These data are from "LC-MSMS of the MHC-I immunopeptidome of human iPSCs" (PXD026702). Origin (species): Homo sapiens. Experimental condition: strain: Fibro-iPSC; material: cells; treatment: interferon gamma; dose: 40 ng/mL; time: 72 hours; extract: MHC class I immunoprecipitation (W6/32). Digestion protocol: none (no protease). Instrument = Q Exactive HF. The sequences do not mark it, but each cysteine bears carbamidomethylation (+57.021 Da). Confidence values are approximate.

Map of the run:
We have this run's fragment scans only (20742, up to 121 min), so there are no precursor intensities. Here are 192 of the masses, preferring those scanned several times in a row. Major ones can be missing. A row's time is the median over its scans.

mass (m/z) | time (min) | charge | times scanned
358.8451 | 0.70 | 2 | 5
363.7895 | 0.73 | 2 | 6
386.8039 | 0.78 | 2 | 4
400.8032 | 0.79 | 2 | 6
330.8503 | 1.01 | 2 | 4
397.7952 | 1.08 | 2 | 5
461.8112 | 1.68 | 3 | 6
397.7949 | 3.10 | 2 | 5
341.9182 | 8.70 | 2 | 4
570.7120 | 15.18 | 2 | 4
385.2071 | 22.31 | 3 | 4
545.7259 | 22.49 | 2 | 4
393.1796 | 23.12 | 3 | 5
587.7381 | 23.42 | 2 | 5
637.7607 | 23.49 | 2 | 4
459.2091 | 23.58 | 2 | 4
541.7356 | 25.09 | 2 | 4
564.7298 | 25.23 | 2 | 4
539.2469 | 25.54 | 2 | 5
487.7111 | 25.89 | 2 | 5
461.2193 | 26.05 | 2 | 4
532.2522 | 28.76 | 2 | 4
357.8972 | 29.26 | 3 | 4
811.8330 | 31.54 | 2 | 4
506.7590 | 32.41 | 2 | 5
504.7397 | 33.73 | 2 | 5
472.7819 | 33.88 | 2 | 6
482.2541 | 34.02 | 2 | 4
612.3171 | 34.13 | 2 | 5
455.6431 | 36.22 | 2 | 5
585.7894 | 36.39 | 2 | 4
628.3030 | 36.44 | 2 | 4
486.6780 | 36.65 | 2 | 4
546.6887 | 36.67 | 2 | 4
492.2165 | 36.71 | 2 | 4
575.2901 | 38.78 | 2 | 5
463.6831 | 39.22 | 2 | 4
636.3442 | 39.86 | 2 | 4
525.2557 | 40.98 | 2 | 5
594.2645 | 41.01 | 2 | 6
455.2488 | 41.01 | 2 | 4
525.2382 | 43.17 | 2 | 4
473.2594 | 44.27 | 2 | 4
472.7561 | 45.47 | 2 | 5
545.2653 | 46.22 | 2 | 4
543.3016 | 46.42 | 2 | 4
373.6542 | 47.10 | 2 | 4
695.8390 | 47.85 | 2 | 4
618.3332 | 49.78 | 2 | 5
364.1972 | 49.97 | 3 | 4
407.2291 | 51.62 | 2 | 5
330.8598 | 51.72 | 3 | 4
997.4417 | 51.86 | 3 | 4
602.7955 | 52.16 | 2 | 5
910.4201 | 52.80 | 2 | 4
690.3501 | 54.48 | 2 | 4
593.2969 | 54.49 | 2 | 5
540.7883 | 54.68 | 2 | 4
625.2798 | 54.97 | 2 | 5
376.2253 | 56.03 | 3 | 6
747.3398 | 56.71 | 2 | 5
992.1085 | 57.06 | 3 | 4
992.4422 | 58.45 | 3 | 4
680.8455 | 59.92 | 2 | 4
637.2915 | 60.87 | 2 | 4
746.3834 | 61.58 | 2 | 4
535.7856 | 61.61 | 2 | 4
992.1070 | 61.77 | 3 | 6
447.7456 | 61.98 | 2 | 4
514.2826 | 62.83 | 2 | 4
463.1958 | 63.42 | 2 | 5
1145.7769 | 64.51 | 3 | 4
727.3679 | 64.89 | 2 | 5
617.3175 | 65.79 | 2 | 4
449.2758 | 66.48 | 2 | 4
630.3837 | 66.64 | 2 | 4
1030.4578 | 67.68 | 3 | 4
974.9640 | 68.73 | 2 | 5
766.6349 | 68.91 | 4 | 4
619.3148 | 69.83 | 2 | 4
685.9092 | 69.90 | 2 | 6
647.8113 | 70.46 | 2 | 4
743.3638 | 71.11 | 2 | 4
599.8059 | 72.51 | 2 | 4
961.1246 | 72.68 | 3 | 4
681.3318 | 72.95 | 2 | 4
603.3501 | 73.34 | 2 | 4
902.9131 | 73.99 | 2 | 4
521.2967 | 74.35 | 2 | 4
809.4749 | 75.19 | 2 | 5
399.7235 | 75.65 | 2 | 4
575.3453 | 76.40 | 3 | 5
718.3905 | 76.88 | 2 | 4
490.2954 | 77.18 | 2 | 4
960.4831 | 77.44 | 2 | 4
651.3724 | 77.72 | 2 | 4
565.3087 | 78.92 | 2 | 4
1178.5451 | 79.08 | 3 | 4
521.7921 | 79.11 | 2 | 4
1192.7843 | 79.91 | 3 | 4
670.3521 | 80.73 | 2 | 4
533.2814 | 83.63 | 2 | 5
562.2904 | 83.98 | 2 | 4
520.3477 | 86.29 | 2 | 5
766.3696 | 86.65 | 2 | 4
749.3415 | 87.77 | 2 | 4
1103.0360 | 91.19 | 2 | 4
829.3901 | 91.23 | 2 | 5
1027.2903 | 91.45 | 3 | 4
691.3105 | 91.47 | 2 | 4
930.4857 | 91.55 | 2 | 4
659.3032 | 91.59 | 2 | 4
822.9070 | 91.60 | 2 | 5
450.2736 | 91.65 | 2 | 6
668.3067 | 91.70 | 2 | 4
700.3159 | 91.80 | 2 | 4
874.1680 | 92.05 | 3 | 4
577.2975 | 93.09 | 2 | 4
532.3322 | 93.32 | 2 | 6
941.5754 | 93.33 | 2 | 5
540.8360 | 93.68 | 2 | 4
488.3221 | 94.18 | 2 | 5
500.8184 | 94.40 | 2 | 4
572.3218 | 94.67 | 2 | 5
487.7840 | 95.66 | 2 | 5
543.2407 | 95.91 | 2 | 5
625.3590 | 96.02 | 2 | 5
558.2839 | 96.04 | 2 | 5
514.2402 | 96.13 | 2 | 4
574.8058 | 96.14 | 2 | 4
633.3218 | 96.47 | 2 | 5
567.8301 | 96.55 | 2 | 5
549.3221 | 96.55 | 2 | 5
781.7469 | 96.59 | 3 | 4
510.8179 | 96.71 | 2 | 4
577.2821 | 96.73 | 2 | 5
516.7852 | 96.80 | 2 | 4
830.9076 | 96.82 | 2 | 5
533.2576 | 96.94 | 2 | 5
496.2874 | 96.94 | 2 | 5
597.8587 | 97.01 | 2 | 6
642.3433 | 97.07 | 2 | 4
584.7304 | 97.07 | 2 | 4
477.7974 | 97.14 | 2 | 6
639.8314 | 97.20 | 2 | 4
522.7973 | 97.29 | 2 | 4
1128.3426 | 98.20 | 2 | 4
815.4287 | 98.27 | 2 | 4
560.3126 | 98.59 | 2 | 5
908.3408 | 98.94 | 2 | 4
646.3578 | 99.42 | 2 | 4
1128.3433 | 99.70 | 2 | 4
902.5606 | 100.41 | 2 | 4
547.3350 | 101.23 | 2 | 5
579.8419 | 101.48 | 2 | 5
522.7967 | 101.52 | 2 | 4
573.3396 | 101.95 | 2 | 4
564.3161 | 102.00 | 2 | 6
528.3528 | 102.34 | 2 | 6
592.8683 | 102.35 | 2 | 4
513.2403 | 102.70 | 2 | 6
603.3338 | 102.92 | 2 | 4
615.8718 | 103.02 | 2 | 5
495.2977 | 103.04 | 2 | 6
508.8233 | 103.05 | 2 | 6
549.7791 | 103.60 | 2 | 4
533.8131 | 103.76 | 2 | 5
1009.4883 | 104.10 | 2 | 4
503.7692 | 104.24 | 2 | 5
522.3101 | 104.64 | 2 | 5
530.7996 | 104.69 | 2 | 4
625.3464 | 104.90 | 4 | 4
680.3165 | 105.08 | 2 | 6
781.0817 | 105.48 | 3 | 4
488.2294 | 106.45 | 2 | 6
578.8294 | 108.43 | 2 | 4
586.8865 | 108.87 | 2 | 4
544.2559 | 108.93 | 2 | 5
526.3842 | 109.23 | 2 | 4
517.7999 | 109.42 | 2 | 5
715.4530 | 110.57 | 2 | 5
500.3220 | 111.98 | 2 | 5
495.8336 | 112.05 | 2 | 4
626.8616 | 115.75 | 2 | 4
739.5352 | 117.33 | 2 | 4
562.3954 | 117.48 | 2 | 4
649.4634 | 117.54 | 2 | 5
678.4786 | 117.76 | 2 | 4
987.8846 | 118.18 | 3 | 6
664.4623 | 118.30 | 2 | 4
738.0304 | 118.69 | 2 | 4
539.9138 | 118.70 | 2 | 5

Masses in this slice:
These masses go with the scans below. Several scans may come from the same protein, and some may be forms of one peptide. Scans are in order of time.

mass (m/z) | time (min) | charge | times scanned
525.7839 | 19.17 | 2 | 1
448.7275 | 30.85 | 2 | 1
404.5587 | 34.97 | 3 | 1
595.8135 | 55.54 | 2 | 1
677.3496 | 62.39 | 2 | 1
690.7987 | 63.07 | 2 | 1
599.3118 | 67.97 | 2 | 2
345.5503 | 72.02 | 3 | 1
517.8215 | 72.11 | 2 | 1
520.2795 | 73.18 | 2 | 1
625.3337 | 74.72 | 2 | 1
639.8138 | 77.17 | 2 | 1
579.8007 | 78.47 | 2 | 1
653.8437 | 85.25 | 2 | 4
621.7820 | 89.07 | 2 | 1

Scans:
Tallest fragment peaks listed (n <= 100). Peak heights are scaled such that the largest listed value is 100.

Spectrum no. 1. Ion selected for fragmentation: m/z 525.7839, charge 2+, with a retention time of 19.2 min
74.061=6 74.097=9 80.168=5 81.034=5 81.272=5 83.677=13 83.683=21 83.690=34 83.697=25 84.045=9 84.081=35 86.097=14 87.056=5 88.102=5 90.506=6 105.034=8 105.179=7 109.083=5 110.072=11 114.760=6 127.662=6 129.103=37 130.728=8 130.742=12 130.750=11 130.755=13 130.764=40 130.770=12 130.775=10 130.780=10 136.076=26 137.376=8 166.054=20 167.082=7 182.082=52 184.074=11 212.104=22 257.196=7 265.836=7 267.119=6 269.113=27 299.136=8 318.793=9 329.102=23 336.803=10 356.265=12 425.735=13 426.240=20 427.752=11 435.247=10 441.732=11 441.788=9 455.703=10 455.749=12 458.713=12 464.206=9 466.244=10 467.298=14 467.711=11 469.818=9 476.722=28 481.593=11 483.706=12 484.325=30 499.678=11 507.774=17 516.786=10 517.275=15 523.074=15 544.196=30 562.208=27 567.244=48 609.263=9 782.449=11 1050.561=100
Potential peptides: {"KKVQPNSSY": "high, 99%"}
Protein: Cyclin-dependent kinase 5 activator 1 (CDK5R1, Q15078)
Peak assignments: 182.082 y1+ | 269.113 y2+ | 567.244 y5+ | 257.196 b2+ | 356.265 b3+ | 484.325 b4+ | 782.449 b7+ | 435.247 b8++ | 467.298 b4-NH3+ | 426.240 b8-H2O++ | 516.786 prec-H2O++ | 517.275 prec-NH3++ | 1050.561 prec+ | 299.136 int(PNS) | 84.045 Q-NH3 immonium | 84.081 K-NH3 immonium | 87.056 N immonium | 136.076 Y immonium

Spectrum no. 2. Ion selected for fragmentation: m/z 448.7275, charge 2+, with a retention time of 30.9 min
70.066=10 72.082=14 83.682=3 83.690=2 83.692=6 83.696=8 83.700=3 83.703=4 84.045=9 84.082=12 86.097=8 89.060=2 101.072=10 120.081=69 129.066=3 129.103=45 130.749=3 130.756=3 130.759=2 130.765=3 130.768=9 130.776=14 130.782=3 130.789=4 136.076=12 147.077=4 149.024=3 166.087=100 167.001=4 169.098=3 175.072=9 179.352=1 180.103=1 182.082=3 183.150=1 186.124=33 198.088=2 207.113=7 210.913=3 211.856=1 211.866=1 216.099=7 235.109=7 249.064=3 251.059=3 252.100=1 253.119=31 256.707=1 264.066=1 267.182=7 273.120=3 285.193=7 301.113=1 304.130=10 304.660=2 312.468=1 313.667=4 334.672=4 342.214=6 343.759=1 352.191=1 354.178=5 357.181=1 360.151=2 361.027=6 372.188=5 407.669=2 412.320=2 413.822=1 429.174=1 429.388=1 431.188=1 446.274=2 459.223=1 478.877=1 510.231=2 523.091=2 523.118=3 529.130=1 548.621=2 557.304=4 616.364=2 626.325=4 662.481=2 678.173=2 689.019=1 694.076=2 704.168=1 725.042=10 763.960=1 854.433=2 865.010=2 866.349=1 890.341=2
Potential peptides: {"GKVGSQSSF": "high, 99%"}
Protein: Dual specificity protein phosphatase 16 (DUSP16, Q9BY84)
Peak assignments: 166.087 y1+ | 253.119 y2+ | 186.124 b2+ | 285.193 b3+ | 342.214 b4+ | 557.304 b6+ | 235.109 y2-H2O+ | 169.098 b2-NH3+ | 267.182 b3-H2O+ | 626.325 b7-H2O+ | 313.667 b7-H2O++ | 357.181 b8-H2O++ | 147.077 int(SS-CO) | 175.072 int(SS) | 198.088 int(SQ-H2O) | 216.099 int(SQ) | 273.120 int(GSQ) | 360.151 int(GSQS) | 372.188 int(VGSQ) | 72.082 V immonium | 84.045 Q-NH3 immonium | 84.082 K-NH3 immonium | 101.072 Q immonium | 120.081 F immonium

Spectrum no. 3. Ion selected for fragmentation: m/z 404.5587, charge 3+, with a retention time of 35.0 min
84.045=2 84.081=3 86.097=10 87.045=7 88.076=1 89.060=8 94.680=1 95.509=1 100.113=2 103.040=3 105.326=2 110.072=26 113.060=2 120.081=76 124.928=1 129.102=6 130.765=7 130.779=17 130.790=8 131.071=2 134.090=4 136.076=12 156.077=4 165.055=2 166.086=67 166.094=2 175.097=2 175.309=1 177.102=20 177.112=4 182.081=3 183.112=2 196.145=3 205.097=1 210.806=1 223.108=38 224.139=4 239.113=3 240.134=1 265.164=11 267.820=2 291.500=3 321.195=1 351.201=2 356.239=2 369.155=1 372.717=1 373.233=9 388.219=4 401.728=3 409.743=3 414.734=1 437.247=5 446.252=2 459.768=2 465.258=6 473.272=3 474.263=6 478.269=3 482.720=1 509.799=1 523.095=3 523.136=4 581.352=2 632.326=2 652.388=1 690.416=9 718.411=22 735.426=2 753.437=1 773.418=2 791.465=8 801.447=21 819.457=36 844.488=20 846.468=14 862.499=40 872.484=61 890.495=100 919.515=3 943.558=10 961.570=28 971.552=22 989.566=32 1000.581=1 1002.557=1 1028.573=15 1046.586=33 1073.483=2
Potential peptides: {"RKAPQHTAVGF": "high, 99%"}
Protein: 26S proteasome non-ATPase regulatory subunit 3 (PSMD3, O43242)
Peak assignments: 166.086 y1+ | 223.108 y2+ | 356.239 b3+ | 581.352 b5+ | 718.411 b6+ | 819.457 b7+ | 890.495 b8+ | 989.566 b9+ | 1046.586 b10+ | 205.097 y2-H2O+ | 801.447 b7-H2O+ | 872.484 b8-H2O+ | 971.552 b9-H2O+ | 1028.573 b10-H2O+ | 690.416 a6+ | 791.465 a7+ | 862.499 a8+ | 961.570 a9+ | 239.113 int(HT) | 84.045 Q-NH3 immonium | 84.081 K-NH3 immonium | 110.072 H immonium | 120.081 F immonium

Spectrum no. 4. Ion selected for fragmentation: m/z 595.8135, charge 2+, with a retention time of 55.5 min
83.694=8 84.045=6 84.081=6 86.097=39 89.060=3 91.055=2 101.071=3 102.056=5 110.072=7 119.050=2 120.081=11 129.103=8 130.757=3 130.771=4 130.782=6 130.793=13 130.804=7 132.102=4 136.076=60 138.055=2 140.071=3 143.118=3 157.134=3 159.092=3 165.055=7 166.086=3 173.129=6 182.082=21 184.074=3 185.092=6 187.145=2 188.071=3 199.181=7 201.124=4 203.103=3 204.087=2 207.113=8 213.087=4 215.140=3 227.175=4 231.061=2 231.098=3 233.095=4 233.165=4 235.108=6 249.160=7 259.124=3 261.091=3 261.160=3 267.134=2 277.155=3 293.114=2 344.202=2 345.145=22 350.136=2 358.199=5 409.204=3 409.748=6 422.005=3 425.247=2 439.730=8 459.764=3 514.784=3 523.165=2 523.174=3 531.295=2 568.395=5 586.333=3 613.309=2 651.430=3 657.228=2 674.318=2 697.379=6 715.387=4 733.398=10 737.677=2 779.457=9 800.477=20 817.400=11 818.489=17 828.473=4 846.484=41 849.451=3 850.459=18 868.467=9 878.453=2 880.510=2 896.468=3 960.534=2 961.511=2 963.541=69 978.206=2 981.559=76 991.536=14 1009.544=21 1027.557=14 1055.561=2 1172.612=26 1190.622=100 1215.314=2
Potential peptides: {"ETARKFLYY": "high, 99%"}
Protein: Glycerol-3-phosphate dehydrogenase, mitochondrial (GPD2, P43304)
Peak assignments: 182.082 y1+ | 345.145 y2+ | 960.534 y7+ | 531.295 y8++ | 231.098 b2+ | 586.333 b5+ | 733.398 b6+ | 846.484 b7+ | 1009.544 b8+ | 213.087 b2-H2O+ | 715.387 b6-H2O+ | 358.199 b6-H2O++ | 828.473 b7-H2O+ | 991.536 b8-H2O+ | 102.056 a1+ | 203.103 a2+ | 818.489 a7+ | 981.559 a8+ | 1190.622 prec+ | 84.045 E-H2O immonium | 84.081 K-NH3 immonium | 86.097 L/I immonium | 120.081 F immonium | 136.076 Y immonium

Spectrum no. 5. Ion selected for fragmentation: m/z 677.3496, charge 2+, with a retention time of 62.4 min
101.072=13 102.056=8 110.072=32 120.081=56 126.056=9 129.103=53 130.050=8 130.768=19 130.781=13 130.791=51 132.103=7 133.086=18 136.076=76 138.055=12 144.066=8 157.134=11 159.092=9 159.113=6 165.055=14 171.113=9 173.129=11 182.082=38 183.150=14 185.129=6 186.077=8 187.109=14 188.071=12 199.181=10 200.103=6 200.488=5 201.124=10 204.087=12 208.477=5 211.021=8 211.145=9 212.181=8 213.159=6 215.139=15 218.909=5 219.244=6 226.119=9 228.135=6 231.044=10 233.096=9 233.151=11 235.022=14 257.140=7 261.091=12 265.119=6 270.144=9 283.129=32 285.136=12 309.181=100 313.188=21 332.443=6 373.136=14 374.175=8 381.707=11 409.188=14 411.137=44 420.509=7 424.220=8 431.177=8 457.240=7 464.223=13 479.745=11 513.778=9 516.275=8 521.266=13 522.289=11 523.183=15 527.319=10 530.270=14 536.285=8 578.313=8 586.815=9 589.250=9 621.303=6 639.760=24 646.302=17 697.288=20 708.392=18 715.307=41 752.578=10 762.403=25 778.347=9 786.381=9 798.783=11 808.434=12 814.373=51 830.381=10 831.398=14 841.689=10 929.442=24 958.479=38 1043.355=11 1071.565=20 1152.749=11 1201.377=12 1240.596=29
Potential peptides: {"LPFCQPSKITY": "high, 99%"}
Protein: Transmembrane 9 superfamily member 4 (TM9SF4, Q92544)
Peak assignments: 182.082 y1+ | 283.129 y2+ | 708.392 y6+ | 1240.596 y10+ | 211.145 b2+ | 646.302 b5+ | 830.381 b7+ | 958.479 b8+ | 479.745 b8++ | 1071.565 b9+ | 536.285 b9++ | 586.815 b10++ | 265.119 y2-H2O+ | 183.150 a2+ | 313.188 int(PSK) | 527.319 int(PSKIT) | 101.072 Q immonium | 120.081 F immonium | 136.076 Y immonium

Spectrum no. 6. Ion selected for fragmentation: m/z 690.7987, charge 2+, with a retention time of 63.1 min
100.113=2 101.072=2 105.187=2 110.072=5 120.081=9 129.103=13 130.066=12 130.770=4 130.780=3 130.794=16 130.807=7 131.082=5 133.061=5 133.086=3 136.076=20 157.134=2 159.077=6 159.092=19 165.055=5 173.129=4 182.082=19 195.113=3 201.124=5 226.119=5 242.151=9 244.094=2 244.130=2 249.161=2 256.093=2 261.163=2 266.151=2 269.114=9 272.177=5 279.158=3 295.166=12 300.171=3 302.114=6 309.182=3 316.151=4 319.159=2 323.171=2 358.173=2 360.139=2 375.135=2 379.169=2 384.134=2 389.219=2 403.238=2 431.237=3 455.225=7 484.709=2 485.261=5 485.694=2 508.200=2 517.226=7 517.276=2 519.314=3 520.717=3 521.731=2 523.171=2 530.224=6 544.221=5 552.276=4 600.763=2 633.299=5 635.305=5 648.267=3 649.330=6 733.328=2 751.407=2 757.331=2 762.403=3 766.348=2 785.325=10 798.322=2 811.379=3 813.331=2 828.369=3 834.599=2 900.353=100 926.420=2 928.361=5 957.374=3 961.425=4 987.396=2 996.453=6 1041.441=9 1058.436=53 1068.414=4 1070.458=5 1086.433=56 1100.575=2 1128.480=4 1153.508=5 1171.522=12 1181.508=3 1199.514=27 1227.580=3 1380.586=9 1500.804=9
Potential peptides: {"ASDKDMHDWLY": "high, 99%"}
Protein: Kinesin-like protein KIF1A (KIF1A, Q12756)
Peak assignments: 182.082 y1+ | 295.166 y2+ | 733.328 y5+ | 159.077 b2+ | 517.226 b5+ | 648.267 b6+ | 785.325 b7+ | 900.353 b8+ | 1086.433 b9+ | 1199.514 b10+ | 256.093 b3-H2O+ | 1068.414 b9-H2O+ | 1181.508 b10-H2O+ | 131.082 a2+ | 757.331 a7+ | 1058.436 a9+ | 1171.522 a10+ | 1380.586 prec+ | 244.130 int(DK) | 272.177 int(WL-CO) | 300.171 int(WL) | 302.114 int(DW) | 384.134 int(DMH) | 110.072 H immonium | 136.076 Y immonium | 159.092 W immonium

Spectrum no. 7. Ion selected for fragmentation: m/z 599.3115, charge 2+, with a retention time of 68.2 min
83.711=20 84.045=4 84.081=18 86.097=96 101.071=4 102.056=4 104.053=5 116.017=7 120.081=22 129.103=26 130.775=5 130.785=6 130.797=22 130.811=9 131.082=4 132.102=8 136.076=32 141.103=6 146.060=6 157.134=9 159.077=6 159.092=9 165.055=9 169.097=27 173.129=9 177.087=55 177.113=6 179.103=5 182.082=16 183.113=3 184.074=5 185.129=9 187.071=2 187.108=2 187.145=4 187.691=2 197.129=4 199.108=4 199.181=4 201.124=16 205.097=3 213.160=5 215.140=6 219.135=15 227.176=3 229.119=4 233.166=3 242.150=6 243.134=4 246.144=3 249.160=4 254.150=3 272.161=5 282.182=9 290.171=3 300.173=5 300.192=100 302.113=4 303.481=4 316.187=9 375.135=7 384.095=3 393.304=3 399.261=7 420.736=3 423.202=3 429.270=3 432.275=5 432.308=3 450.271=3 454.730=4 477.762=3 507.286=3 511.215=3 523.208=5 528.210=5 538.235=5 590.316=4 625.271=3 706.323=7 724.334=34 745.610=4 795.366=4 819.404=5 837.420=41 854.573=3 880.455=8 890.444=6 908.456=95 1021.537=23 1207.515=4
Potential peptides: {"KMYDSVLALSA": "high, 99%"}
Protein: Claudin-7 (CLDN7, O95471)
Peak assignments: 177.087 y2+ | 290.171 y3+ | 423.202 b3+ | 538.235 b4+ | 625.271 b5+ | 724.334 b6+ | 837.420 b7+ | 908.456 b8+ | 454.730 b8++ | 1021.537 b9+ | 159.077 y2-H2O+ | 272.161 y3-H2O+ | 706.323 b6-H2O+ | 819.404 b7-H2O+ | 890.444 b8-H2O+ | 880.455 a8+ | 590.316 prec-H2O++ | 157.134 int(LA-CO) | 169.097 int(SV-H2O) | 173.129 int(LS-CO) | 183.113 int(LS-H2O) | 185.129 int(LA) | 187.108 int(SV) | 201.124 int(LS) | 213.160 int(VL) | 282.182 int(SVL-H2O) | 300.192 int(SVL) | 84.081 K-NH3 immonium | 86.097 L/I immonium | 104.053 M immonium | 136.076 Y immonium

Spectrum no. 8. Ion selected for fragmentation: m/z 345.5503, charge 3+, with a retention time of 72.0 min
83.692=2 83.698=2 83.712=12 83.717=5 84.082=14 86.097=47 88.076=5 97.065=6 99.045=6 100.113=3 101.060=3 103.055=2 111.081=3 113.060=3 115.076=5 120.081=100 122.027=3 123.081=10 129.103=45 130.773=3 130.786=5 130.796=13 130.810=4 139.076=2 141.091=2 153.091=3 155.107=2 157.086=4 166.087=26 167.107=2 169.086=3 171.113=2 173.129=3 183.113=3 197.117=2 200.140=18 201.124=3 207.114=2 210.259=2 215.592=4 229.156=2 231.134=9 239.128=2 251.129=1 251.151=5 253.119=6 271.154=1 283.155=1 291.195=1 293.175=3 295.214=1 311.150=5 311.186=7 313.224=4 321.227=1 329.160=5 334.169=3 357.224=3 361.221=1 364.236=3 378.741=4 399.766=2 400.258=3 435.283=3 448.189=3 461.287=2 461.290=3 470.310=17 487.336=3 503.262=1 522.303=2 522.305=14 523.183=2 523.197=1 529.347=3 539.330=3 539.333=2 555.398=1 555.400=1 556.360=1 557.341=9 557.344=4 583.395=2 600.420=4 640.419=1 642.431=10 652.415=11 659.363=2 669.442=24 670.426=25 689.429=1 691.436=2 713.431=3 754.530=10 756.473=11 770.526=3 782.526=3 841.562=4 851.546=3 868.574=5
Potential peptides: {"KALSRLISF": "high, 99%"}
Protein: Zinc finger protein 491 (ZNF491, Q8N8L2)
Peak assignments: 166.087 y1+ | 253.119 y2+ | 200.140 b2+ | 313.224 b3+ | 400.258 b4+ | 556.360 b5+ | 669.442 b6+ | 782.526 b7+ | 435.283 b8++ | 183.113 b2-NH3+ | 295.214 b3-H2O+ | 539.330 b5-NH3+ | 652.415 b6-NH3+ | 851.546 b8-H2O+ | 754.530 a7+ | 357.224 int(LSR) | 470.310 int(LSRL) | 84.082 K-NH3 immonium | 86.097 L/I immonium | 120.081 F immonium

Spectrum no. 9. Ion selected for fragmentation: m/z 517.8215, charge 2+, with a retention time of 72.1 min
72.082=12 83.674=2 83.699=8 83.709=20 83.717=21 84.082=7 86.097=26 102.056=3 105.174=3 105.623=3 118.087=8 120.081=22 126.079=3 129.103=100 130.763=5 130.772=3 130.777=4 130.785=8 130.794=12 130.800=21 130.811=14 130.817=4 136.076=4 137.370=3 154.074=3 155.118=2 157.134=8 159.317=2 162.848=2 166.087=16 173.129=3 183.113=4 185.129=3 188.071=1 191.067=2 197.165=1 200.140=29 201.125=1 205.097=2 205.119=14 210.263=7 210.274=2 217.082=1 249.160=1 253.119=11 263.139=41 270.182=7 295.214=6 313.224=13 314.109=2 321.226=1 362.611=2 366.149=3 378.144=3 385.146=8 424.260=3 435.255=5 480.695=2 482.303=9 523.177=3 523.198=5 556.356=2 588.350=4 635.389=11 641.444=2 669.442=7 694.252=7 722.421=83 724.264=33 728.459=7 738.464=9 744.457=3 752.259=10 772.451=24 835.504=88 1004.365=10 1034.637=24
Same neutral mass as scan 8, in a different charge state and at about the same time. The peaks in common include that scan's b2+, b3+, b5+, b6+, y1+ and y2+.
Potential peptides: {"KALSRLISF": "high, 98%"}
Protein: Zinc finger protein 491 (ZNF491, Q8N8L2)
Peak assignments: 166.087 y1+ | 253.119 y2+ | 635.389 y5+ | 722.421 y6+ | 835.504 y7+ | 200.140 b2+ | 313.224 b3+ | 556.356 b5+ | 669.442 b6+ | 183.113 b2-NH3+ | 295.214 b3-H2O+ | 641.444 a6+ | 1034.637 prec+ | 84.082 K-NH3 immonium | 86.097 L/I immonium | 120.081 F immonium

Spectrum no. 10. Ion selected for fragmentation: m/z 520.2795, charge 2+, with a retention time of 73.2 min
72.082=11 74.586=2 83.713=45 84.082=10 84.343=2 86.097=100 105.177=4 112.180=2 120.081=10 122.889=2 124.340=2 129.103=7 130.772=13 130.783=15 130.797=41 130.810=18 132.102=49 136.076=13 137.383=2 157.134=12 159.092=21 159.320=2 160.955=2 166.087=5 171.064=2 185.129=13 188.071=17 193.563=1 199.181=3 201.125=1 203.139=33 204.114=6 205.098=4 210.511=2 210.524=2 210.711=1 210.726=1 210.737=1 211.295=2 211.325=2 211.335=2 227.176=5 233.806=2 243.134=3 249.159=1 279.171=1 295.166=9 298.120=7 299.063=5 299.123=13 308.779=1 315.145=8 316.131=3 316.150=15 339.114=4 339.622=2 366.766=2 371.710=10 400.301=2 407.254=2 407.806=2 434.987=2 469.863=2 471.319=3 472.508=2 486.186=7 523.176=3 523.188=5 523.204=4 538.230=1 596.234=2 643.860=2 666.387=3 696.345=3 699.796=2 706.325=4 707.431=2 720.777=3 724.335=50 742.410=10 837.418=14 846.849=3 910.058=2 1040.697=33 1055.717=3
Against scan 7, the neutral mass is about 158.06 Da lighter. Shared peaks include that scan's b4+, b6+ and b7+. Moved by the same mass: scan 7's y3+ to 132.102 (y1+ here).
Potential peptides: {"KMYDSVLAL": "fairly high, 95%"}
Protein: Claudin-7 (CLDN7, O95471)
Peak assignments: 132.102 y1+ | 203.139 y2+ | 538.230 b4+ | 724.335 b6+ | 837.418 b7+ | 185.129 y2-H2O+ | 706.325 b6-H2O+ | 72.082 V immonium | 84.082 K-NH3 immonium | 86.097 L/I immonium | 136.076 Y immonium

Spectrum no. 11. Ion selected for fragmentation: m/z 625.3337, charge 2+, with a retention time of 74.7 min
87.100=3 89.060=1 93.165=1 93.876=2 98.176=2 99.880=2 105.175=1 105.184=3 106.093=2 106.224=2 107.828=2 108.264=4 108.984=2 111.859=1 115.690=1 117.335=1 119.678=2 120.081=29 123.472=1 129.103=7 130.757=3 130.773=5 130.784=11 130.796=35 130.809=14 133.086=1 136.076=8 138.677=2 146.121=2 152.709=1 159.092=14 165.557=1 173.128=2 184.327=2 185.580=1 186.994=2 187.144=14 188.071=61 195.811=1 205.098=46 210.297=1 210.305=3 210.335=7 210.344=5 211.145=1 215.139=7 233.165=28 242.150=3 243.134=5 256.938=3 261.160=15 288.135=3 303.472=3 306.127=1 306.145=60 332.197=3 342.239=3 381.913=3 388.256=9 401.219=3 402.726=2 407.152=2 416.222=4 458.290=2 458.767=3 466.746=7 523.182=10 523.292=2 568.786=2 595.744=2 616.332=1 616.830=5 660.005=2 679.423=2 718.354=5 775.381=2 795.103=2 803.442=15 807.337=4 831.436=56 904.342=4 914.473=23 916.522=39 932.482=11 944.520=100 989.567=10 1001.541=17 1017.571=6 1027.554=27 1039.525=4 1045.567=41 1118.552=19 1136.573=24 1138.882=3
Potential peptides: {"IPYRDSVLTW": "high, 99%"}
Protein: Kinesin-like protein KIF1A (KIF1A, Q12756) (or a close relative)
Peak assignments: 205.098 y1+ | 306.145 y2+ | 1039.525 y8+ | 1136.573 y9+ | 568.786 y9++ | 211.145 b2+ | 831.436 b7+ | 416.222 b7++ | 944.520 b8+ | 1045.567 b9+ | 523.292 b9++ | 288.135 y2-H2O+ | 401.219 y3-H2O+ | 1027.554 b9-H2O+ | 803.442 a7+ | 916.522 a8+ | 1017.571 a9+ | 616.332 prec-H2O++ | 187.144 int(LT-CO) | 215.139 int(LT) | 718.354 int(PYRDSV) | 136.076 Y immonium | 159.092 W immonium

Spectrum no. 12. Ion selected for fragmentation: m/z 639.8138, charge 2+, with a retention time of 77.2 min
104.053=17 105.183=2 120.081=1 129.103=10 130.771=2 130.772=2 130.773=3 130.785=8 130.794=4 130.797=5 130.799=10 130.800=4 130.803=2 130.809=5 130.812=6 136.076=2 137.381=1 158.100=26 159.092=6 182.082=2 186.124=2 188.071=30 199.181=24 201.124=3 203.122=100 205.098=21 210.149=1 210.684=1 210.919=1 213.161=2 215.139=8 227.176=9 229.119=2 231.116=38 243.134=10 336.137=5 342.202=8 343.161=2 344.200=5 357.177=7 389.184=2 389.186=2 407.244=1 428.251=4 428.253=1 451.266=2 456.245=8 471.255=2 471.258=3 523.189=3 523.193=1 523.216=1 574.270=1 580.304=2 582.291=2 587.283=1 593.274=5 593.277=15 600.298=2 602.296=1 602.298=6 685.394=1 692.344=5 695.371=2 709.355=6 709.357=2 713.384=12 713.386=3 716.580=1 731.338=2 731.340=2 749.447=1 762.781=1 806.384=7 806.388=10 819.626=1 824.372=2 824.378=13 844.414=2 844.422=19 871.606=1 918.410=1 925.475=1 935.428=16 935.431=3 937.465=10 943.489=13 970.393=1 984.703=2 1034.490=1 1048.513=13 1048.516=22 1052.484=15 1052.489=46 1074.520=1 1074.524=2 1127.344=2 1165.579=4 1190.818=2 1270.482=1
Potential peptides: {"MVLENVKEMW": "high, 99%"}
Protein: Small nuclear ribonucleoprotein Sm D2 (SNRPD2, P62316)
Peak assignments: 205.098 y1+ | 336.137 y2+ | 593.274 y4+ | 692.344 y5+ | 806.388 y6+ | 935.428 y7+ | 1048.513 y8+ | 231.116 b2+ | 344.200 b3+ | 587.283 b5+ | 943.489 b8+ | 1074.524 b9+ | 918.410 y7-NH3+ | 925.475 b8-H2O+ | 203.122 a2+ | 342.202 int(VLE) | 343.161 int(ENV) | 357.177 int(LEN) | 389.186 int(KEM) | 456.245 int(VLEN) | 471.255 int(ENVK) | 104.053 M immonium | 159.092 W immonium

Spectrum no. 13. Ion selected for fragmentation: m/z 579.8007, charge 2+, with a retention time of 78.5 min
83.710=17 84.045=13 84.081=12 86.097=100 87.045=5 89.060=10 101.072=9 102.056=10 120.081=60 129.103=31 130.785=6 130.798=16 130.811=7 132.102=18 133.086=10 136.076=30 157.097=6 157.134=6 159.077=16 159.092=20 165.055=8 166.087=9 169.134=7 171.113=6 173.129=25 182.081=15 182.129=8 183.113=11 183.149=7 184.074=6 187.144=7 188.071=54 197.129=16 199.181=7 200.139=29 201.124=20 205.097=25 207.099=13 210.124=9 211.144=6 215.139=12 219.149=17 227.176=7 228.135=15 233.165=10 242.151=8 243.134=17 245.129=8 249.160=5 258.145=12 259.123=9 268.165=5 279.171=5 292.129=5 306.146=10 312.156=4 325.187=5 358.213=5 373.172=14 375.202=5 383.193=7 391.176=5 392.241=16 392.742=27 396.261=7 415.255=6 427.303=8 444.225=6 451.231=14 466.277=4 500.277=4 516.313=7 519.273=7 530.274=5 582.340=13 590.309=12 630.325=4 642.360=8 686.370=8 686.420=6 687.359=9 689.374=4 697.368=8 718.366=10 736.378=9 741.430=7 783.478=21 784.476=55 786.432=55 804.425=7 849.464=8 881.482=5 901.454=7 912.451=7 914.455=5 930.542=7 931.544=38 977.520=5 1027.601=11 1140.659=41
Potential peptides: {"TGVDPVAKWW": "fairly high, 90%"}
Protein: Sterol regulatory element-binding protein 1 (SREBF1, P36956)
Peak assignments: 205.097 y1+ | 391.176 y2+ | 519.273 y3+ | 590.309 y4+ | 689.374 y5+ | 786.432 y6+ | 901.454 y7+ | 451.231 y7++ | 159.077 b2+ | 258.145 b3+ | 373.172 b4+ | 84.081 K-NH3 immonium | 159.092 W immonium

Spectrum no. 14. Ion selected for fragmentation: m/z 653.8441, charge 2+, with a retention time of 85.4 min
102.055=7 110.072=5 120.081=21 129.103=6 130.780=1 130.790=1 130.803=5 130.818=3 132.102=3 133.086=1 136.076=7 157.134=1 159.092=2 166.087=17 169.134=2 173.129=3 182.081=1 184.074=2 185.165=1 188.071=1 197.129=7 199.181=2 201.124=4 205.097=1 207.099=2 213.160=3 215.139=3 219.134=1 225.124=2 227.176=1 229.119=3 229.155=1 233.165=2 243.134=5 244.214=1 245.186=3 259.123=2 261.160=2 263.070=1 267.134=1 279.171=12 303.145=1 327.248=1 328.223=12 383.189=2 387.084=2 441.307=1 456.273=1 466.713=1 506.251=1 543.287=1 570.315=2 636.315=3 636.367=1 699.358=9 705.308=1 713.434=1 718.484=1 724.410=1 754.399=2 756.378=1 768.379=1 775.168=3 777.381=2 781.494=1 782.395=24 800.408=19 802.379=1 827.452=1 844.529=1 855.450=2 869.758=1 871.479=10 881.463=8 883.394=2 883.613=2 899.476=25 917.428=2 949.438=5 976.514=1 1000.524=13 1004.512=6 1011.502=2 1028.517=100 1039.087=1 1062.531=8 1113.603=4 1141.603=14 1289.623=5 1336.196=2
Potential peptides: {"RLWNETVELF": "high, 99%"}
Protein: DEP domain-containing protein 1B (DEPDC1B, Q8WUY9)
Peak assignments: 166.087 y1+ | 279.171 y2+ | 456.273 b3+ | 570.315 b4+ | 699.358 b5+ | 800.408 b6+ | 899.476 b7+ | 1028.517 b8+ | 1141.603 b9+ | 261.160 y2-H2O+ | 782.395 b6-H2O+ | 881.463 b7-H2O+ | 506.251 b8-NH3++ | 871.479 a7+ | 1000.524 a8+ | 1113.603 a9+ | 173.129 int(TV-CO) | 201.124 int(TV) | 215.139 int(EL-CO) | 225.124 int(EL-H2O) | 229.119 int(VE) | 243.134 int(EL) | 102.055 E immonium | 120.081 F immonium | 159.092 W immonium

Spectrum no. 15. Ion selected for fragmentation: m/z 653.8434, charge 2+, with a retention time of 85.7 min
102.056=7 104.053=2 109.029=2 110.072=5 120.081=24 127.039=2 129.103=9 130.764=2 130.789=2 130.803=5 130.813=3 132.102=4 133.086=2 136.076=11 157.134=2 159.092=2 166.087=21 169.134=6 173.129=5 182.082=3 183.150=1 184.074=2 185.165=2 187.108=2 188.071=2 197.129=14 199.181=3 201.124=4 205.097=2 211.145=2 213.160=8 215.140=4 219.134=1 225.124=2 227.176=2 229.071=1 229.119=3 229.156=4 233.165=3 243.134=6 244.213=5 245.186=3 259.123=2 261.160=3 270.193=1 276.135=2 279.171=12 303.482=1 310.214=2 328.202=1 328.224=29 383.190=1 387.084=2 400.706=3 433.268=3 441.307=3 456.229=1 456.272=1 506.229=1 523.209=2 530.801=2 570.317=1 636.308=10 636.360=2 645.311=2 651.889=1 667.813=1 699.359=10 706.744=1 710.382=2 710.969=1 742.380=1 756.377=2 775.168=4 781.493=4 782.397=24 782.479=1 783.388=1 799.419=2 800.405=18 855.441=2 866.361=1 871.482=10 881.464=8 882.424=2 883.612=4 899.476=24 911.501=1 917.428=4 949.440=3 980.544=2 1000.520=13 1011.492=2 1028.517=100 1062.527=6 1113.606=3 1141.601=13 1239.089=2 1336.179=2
The same precursor as scan 14 and at about the same time. Recurring here: that scan's b4+, b5+, b6+, b7+, b8+, b9+, y1+ and y2+.
Potential peptides: {"RLWNETVELF": "high, 99%"}
Protein: DEP domain-containing protein 1B (DEPDC1B, Q8WUY9)
Peak assignments: 166.087 y1+ | 279.171 y2+ | 270.193 b2+ | 456.272 b3+ | 570.317 b4+ | 699.359 b5+ | 800.405 b6+ | 400.706 b6++ | 899.476 b7+ | 1028.517 b8+ | 1141.601 b9+ | 261.160 y2-H2O+ | 782.397 b6-H2O+ | 881.464 b7-H2O+ | 1011.492 b8-NH3+ | 871.482 a7+ | 1000.520 a8+ | 1113.606 a9+ | 173.129 int(TV-CO) | 201.124 int(TV) | 215.140 int(EL-CO) | 225.124 int(EL-H2O) | 229.119 int(VE) | 243.134 int(EL) | 102.056 E immonium | 120.081 F immonium | 159.092 W immonium

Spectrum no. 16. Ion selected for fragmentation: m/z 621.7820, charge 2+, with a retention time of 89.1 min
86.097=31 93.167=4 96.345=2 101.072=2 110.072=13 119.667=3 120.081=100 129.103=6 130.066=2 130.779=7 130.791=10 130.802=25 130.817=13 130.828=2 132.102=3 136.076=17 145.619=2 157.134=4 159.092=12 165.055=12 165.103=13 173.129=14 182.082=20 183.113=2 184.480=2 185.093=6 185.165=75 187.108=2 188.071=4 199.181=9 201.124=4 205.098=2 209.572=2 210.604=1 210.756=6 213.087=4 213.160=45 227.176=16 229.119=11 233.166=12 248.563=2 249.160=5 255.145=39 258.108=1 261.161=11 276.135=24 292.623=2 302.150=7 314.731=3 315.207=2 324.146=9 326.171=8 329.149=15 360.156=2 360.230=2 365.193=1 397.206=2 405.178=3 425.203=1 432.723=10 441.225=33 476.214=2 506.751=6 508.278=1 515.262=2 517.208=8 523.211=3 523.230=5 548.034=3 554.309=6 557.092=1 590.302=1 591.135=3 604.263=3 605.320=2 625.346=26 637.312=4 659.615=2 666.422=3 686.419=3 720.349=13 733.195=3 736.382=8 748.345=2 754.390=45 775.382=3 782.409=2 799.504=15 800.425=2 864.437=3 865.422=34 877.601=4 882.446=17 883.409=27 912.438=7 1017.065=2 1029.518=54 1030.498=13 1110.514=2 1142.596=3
Potential peptides: {"DPFYDRFPW": "high, 98%"}
Protein: Kinesin-like protein KIF1A (KIF1A, Q12756)
Peak assignments: 205.098 y1+ | 302.150 y2+ | 605.320 y4+ | 720.349 y5+ | 883.409 y6+ | 213.087 b2+ | 360.156 b3+ | 1110.514 y8-NH3+ | 185.093 a2+ | 120.081 F immonium | 136.076 Y immonium | 159.092 W immonium

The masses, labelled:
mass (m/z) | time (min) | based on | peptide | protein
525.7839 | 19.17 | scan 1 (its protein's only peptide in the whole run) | KKVQPNSSY | CDK5R1 (rests on one peptide)
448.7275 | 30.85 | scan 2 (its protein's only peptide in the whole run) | GKVGSQSSF | DUSP16 (rests on one peptide)
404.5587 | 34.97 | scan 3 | RKAPQHTAVGF | PSMD3
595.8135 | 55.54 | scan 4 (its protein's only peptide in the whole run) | ETARKFLYY | GPD2 (rests on one peptide)
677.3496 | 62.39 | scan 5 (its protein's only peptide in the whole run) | LPFCQPSKITY | TM9SF4 (rests on one peptide)
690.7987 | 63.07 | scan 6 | ASDKDMHDWLY | KIF1A
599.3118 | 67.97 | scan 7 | KMYDSVLALSA | CLDN7
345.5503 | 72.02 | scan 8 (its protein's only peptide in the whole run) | KALSRLISF | ZNF491 (rests on one peptide)
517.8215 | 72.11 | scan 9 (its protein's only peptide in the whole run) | KALSRLISF | ZNF491 (rests on one peptide)
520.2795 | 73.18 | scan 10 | KMYDSVLAL | CLDN7
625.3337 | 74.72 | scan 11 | IPYRDSVLTW | KIF1A (or a close relative)
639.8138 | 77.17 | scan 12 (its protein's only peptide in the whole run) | MVLENVKEMW | SNRPD2 (rests on one peptide)
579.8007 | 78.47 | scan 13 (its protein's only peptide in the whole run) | TGVDPVAKWW | SREBF1 (rests on one peptide)
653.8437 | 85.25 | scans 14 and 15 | RLWNETVELF | DEPDC1B
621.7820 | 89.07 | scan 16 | DPFYDRFPW | KIF1A

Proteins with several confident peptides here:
- Scans 6, 11 and 16: 3 peptides of Kinesin-like protein KIF1A (KIF1A, Q12756). These scans cover residues 304-313, 838-846 and 1656-1666 of its 1690 residues. 1 of the peptides could also come from a close relative.
- Scans 7 and 10: 2 peptides of Claudin-7 (CLDN7, O95471). These scans cover residues 65-75 of its 211 residues.